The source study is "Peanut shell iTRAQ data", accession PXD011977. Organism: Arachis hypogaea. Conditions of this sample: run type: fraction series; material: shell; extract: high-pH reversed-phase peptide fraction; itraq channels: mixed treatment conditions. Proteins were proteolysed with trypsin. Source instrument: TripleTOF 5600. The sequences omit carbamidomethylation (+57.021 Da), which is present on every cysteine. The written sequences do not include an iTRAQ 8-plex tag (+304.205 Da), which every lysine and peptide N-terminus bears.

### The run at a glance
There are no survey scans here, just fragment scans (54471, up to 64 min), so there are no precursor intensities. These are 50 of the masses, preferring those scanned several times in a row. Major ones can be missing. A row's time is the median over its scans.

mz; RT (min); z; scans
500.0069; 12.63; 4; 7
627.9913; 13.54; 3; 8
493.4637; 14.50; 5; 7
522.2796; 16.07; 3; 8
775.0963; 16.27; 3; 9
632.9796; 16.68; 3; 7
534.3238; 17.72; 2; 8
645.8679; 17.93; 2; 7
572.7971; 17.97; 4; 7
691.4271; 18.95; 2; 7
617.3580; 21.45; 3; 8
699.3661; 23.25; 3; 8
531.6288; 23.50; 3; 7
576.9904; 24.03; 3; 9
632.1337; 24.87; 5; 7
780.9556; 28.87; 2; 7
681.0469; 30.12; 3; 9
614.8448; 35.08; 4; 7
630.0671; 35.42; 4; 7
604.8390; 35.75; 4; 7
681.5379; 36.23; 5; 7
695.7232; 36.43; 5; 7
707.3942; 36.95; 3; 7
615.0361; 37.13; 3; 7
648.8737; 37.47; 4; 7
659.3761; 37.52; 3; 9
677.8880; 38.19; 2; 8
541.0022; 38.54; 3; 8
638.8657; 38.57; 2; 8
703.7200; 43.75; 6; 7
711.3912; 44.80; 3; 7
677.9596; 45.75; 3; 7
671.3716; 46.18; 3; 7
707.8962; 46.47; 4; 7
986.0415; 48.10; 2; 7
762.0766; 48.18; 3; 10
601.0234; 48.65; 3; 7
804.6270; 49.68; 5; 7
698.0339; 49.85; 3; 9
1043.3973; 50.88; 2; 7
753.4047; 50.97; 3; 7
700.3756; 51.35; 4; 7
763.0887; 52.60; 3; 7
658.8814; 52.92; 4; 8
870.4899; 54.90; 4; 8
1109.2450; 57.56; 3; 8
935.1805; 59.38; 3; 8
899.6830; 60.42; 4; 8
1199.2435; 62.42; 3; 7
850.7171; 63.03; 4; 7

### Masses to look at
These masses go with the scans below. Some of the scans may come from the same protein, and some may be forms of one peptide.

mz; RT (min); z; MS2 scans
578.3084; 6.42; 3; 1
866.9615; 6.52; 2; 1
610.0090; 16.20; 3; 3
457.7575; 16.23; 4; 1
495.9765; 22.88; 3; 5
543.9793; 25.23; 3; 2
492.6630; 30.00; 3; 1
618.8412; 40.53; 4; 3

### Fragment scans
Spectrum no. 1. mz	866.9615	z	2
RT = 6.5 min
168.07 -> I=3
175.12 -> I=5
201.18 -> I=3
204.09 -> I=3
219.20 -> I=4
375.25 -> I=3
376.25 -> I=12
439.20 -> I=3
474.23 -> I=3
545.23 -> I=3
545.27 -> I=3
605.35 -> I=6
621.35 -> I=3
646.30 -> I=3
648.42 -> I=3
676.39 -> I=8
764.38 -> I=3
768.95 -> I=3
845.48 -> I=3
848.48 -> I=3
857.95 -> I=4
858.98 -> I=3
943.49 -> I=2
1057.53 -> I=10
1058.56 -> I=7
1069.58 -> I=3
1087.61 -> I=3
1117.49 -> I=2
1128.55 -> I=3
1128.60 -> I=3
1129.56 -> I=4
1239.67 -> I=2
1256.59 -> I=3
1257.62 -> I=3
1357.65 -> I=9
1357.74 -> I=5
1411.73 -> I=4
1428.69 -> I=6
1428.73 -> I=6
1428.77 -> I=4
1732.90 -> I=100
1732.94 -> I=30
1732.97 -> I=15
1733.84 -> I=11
Assignment: ATQAPNSITASPDR (almost certain, 99%)
From: Uncharacterized protein (Ahy_B03g064011, A0A444ZYG1)
Fragment matches:
y1 175.12
b1 376.25
y4 474.23
y5 545.27
b3 605.35
b4 676.39
prec-18^2 857.95
y10 1057.53
b8-18 1069.58
b8 1087.61
y11 1128.55
y13 1357.65
prec 1732.90

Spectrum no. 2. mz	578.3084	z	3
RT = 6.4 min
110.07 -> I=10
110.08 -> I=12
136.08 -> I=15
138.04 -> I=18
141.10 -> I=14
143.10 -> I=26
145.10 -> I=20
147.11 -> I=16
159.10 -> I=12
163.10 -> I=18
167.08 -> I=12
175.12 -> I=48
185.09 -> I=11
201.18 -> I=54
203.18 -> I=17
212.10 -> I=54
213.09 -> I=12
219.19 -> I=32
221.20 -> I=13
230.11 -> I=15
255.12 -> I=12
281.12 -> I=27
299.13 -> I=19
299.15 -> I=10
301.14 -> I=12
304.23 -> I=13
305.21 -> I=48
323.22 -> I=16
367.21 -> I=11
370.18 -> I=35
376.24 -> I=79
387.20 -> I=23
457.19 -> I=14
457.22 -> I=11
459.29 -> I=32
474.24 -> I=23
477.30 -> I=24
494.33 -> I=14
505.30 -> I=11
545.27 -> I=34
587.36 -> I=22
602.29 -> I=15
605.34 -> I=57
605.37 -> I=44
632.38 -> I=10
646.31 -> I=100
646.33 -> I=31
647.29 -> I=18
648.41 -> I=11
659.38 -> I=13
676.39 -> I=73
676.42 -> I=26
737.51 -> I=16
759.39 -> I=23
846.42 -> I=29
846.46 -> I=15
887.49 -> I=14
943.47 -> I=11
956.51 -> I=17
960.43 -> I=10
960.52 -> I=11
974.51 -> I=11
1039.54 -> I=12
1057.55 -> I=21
Same neutral mass as scan 1, in a different charge state and at about the same time. Shared peaks include scan 1's b1, b4, y1, y4, y5 and y10.
Assignment: ATQAPNSITASPDR (almost certain, 99%)
From: Uncharacterized protein (Ahy_B03g064011, A0A444ZYG1)
Fragment matches:
internal SP-18 167.08
y1 175.12
internal SP 185.09
internal PN 212.10
internal PD 213.09
internal TQ 230.11
internal PNS-18 281.12
internal PNS 299.13
y3-17 370.18
b1 376.24
y3 387.20
b2-18 459.29
y4 474.24
b2 477.30
y5 545.27
b3-18 587.36
b3 605.37
y6 646.31
b4 676.39
y7 759.39
y8 846.42
b6 887.49
b7-18 956.51
b7 974.51
y10-18 1039.54
y10 1057.55

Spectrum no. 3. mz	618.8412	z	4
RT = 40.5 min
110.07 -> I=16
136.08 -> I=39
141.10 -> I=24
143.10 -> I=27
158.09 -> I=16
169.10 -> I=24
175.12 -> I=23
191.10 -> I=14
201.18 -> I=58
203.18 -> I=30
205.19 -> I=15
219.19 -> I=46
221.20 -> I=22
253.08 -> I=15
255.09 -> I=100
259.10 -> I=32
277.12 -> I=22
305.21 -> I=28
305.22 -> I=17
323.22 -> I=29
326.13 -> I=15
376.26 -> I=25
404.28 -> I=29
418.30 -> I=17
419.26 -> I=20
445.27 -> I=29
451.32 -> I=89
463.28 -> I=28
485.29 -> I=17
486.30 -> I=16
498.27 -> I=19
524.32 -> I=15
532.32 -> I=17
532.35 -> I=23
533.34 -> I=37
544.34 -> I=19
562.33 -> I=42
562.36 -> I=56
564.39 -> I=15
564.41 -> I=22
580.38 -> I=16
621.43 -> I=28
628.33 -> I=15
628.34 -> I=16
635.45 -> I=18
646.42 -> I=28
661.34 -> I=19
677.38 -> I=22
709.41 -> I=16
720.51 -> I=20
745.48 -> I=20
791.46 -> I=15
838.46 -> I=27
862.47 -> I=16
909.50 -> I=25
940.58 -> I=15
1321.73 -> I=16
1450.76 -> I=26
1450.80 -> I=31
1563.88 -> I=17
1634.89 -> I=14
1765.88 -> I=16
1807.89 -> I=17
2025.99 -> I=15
Assignment: ASVFEAIEEEDRVIEK (almost certain, 99%)
From: Uncharacterized protein (Ahy_A09g041756, A0A445BDV2)
Fragment matches:
intact tag 305.21
b1 376.26
b2-18 445.27
y1 451.32
b2 463.28
y6^2 532.32
b3-18 544.34
b3 562.36
b4 709.41
b5 838.46
b6 909.50
y8 1321.73
y9 1450.76
y10 1563.88
y11 1634.89

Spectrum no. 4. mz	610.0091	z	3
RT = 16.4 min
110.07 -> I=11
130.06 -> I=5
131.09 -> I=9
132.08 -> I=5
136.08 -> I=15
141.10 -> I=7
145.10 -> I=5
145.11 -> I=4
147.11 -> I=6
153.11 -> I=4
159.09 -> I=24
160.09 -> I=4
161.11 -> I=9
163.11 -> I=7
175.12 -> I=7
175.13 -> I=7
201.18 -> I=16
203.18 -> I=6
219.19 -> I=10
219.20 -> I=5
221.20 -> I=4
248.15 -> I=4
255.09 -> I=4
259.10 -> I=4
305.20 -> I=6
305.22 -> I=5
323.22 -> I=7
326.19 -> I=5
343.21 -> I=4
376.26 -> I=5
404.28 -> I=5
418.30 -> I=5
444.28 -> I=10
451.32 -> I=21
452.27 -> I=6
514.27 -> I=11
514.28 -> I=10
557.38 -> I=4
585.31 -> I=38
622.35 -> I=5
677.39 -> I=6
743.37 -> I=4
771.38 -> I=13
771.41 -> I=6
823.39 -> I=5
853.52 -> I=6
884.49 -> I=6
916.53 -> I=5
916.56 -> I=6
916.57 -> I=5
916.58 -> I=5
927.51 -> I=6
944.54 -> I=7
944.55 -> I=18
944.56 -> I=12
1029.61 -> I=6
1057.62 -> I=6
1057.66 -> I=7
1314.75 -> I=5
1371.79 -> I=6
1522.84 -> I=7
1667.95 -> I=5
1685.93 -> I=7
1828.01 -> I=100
Assignment: RIPSGELWAGNPAR (almost certain, 99%)
From: Uncharacterized protein (Ahy_B03g064011, A0A444ZYG1)
Fragment matches:
imm W 159.09
y1 175.12
y3-17 326.19
y3 343.21
y5 514.27
y6 585.31
b8^2 622.35
b10-18^2 677.39
y7 771.38
y8 884.49
b6-17 927.51
b6 944.55
b7 1057.62
b9 1314.75
b10 1371.79
prec 1828.01

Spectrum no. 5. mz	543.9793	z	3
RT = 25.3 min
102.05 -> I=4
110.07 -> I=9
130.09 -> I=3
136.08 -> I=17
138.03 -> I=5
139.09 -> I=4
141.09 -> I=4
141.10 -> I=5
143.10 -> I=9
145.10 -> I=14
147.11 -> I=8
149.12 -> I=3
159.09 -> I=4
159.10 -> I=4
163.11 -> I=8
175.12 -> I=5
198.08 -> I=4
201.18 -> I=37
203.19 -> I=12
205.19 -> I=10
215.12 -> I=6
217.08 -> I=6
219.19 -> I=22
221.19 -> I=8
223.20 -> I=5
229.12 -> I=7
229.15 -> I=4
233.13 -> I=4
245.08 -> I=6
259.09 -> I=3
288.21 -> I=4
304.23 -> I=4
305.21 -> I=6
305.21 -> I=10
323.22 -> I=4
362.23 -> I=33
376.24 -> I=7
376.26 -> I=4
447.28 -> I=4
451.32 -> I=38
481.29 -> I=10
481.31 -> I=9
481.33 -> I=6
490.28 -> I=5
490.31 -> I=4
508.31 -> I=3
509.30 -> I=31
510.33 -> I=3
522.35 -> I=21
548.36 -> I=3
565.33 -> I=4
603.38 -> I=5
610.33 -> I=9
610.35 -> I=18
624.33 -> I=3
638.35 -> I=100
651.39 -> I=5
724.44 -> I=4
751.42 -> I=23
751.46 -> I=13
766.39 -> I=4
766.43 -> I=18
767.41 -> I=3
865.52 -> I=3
Assignment: GFEIIDEAK (almost certain, 99%)
From: Peroxidase (Ahy_B06g083929, A0A444YQU9)
Fragment matches:
imm E 102.05
internal DE-28 217.08
internal DE 245.08
intact tag 305.21
b1 362.23
y1 451.32
a2 481.31
b2 509.30
y2 522.35
a3 610.35
b3 638.35
y3 651.39
b4 751.42
y4 766.43

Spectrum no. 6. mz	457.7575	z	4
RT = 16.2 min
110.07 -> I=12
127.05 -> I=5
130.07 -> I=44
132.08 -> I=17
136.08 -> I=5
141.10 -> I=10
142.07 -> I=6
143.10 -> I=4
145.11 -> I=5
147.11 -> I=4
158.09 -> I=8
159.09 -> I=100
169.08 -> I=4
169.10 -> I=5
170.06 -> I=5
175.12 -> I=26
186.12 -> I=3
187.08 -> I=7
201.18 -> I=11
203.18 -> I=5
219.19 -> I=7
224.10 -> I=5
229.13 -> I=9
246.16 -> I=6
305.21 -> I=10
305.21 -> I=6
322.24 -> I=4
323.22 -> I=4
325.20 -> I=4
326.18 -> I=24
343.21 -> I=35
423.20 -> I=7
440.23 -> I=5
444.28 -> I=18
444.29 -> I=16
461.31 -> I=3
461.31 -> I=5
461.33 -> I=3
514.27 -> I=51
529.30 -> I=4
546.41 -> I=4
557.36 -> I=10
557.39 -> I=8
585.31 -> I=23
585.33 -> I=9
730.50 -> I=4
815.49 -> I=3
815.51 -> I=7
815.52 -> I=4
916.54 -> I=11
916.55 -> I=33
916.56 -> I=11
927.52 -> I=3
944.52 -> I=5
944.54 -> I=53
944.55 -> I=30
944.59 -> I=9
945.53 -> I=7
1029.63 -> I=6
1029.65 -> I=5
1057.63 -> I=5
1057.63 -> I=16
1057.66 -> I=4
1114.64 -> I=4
Same neutral mass as scan 4, in a different charge state and at about the same time. The peaks in common include scan 4's b6, b7, y1, y3, y5 and y6.
Assignment: RIPSGELWAGNPAR (almost certain, 99%)
From: Uncharacterized protein (Ahy_B03g064011, A0A444ZYG1)
Fragment matches:
internal PA-28 141.10
y1-17 158.09
imm W 159.09
internal PA 169.10
y1 175.12
y4^2 229.13
y2 246.16
y3-18 325.20
y3-17 326.18
y3 343.21
y4-17 440.23
b1 461.31
y5 514.27
a2 546.41
b2-17 557.36
y6 585.31
b5 815.51
a6 916.55
b6-17 927.52
b6 944.55
b7 1057.63

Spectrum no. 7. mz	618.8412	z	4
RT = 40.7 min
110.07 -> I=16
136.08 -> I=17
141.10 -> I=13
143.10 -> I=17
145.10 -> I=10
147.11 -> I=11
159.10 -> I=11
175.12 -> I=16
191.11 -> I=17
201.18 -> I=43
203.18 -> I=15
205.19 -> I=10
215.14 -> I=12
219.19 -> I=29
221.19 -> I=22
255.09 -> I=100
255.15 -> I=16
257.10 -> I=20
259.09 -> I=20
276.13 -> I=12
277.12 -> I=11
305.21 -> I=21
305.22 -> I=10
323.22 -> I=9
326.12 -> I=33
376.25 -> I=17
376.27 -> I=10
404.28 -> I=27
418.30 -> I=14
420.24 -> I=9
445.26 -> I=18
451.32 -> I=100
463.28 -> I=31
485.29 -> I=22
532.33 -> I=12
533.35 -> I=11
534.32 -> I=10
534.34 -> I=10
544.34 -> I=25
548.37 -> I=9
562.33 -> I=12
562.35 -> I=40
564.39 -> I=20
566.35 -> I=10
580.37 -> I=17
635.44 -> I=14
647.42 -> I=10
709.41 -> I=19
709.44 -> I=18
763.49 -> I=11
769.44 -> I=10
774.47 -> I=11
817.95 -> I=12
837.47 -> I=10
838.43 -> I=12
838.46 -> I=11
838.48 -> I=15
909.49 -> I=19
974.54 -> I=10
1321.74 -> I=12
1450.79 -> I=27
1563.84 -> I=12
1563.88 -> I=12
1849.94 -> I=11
Same precursor as scan 3 and at about the same time. Shared peaks include scan 3's b2, b3, b4, b5, b6, y1, y6^2 and y8.
Assignment: ASVFEAIEEEDRVIEK (almost certain, 99%)
From: Uncharacterized protein (Ahy_A09g041756, A0A445BDV2)
Fragment matches:
b1 376.25
b2-18 445.26
y1 451.32
b2 463.28
y6^2 532.33
b3-18 544.34
b3 562.35
y2 580.37
b4 709.41
y11^2 817.95
b5 838.46
b6 909.49
y8 1321.74
y9 1450.79
y10 1563.84

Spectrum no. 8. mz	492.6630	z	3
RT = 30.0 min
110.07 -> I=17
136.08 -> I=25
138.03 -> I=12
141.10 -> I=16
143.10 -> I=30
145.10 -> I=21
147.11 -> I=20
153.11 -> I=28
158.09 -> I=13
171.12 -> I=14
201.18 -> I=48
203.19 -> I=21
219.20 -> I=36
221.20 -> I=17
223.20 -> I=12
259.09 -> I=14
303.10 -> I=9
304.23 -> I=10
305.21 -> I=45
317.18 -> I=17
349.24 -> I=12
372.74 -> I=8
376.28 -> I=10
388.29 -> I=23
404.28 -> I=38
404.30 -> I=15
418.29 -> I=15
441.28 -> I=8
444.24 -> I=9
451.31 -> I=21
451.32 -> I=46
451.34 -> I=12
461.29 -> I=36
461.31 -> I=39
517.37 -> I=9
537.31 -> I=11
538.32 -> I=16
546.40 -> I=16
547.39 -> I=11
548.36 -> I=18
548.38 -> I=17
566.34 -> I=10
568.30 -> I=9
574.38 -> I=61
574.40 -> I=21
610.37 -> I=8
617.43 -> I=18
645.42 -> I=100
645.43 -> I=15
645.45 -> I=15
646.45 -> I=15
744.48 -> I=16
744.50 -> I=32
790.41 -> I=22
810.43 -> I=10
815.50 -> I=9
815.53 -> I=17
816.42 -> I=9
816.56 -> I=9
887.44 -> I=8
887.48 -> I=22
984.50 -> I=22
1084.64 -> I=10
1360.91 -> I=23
Assignment: VGLAVALKP (almost certain, 99%)
From: Mitochondrial outer membrane protein porin (Ahy_A03g010952, A0A445DP69)
Fragment matches:
intact tag 305.21
b1 404.28
b2 461.31
a3 546.40
b3 574.38
a4 617.43
b4 645.42
b5 744.50
b6 815.53
b8 1360.91

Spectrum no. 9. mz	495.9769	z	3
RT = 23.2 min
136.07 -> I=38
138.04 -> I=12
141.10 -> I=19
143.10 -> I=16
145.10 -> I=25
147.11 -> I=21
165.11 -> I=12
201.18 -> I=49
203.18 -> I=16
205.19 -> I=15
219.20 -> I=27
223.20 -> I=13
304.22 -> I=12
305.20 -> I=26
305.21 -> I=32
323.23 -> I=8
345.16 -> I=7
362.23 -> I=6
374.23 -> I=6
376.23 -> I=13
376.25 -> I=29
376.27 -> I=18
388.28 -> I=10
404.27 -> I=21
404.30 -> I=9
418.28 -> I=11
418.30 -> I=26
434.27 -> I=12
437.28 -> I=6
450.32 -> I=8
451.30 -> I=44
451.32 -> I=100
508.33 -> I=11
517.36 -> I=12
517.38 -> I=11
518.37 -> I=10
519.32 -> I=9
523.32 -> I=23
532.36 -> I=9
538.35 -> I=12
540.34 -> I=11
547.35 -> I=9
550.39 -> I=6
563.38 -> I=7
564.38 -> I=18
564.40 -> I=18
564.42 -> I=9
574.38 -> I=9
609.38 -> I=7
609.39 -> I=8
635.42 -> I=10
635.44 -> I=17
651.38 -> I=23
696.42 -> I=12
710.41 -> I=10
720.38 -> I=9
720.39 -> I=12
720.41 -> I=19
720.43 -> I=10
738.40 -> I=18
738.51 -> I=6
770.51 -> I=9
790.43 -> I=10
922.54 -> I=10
Assignment: AFQSLALK (almost certain, 99%)
From: Expansin-like A2 (Ahy_B03g067680, A0A445A7I7)
Fragment matches:
intact tag 305.21
b1 376.25
y5^2 418.28
y1 451.32
b2 523.32
y3 635.44
b3 651.38
b4-18 720.39
b6 922.54

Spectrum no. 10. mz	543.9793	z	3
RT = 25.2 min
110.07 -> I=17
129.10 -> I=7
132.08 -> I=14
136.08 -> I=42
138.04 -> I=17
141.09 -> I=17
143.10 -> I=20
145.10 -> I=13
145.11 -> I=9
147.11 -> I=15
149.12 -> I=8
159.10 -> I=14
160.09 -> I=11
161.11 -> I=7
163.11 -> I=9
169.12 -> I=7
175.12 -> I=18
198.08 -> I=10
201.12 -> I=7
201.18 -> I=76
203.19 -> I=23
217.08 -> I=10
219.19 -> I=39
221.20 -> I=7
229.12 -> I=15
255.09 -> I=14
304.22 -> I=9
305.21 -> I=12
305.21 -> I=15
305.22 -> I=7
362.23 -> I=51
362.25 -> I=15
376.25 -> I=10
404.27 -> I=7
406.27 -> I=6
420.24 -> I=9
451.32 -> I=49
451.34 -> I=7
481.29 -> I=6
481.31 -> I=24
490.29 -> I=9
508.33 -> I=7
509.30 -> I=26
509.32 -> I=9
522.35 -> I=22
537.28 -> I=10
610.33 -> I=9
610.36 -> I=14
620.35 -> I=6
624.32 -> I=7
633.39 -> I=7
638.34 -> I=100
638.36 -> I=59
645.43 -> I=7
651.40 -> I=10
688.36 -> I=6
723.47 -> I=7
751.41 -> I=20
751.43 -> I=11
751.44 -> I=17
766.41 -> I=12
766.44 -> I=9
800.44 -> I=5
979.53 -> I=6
Same precursor as scan 5 and at about the same time. The peaks in common include scan 5's b1, b2, b3, b4, y1, y2, y3 and y4.
Assignment: GFEIIDEAK (almost certain, 99%)
From: Peroxidase (Ahy_B06g083929, A0A444YQU9)
Fragment matches:
b1 362.23
y1 451.32
a2 481.31
b2 509.30
y2 522.35
a3 610.36
y3-18 633.39
b3 638.34
y3 651.40
b4 751.43
y4 766.44
b6 979.53

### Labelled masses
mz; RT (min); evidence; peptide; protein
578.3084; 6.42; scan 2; ATQAPNSITASPDR; Uncharacterized protein (A0A444ZYG1)
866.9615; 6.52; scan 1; ATQAPNSITASPDR; Uncharacterized protein (A0A444ZYG1)
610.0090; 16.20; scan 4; RIPSGELWAGNPAR; Uncharacterized protein (A0A444ZYG1)
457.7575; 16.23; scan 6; RIPSGELWAGNPAR; Uncharacterized protein (A0A444ZYG1)
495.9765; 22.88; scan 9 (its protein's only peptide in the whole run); AFQSLALK; Expansin-like A2 (A0A445A7I7) (rests on one peptide)
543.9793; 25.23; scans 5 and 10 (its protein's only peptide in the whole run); GFEIIDEAK; Peroxidase (A0A444YQU9) (rests on one peptide)
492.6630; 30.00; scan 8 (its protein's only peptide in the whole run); VGLAVALKP; Mitochondrial outer membrane protein porin (A0A445DP69) (rests on one peptide)
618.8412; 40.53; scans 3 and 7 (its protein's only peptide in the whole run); ASVFEAIEEEDRVIEK; Uncharacterized protein (A0A445BDV2) (rests on one peptide)

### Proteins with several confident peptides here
- Scans 1, 2, 4 and 6: 2 peptides of Uncharacterized protein (Ahy_B03g064011, A0A444ZYG1). These scans cover residues 37-50 and 190-203 of its 255 residues.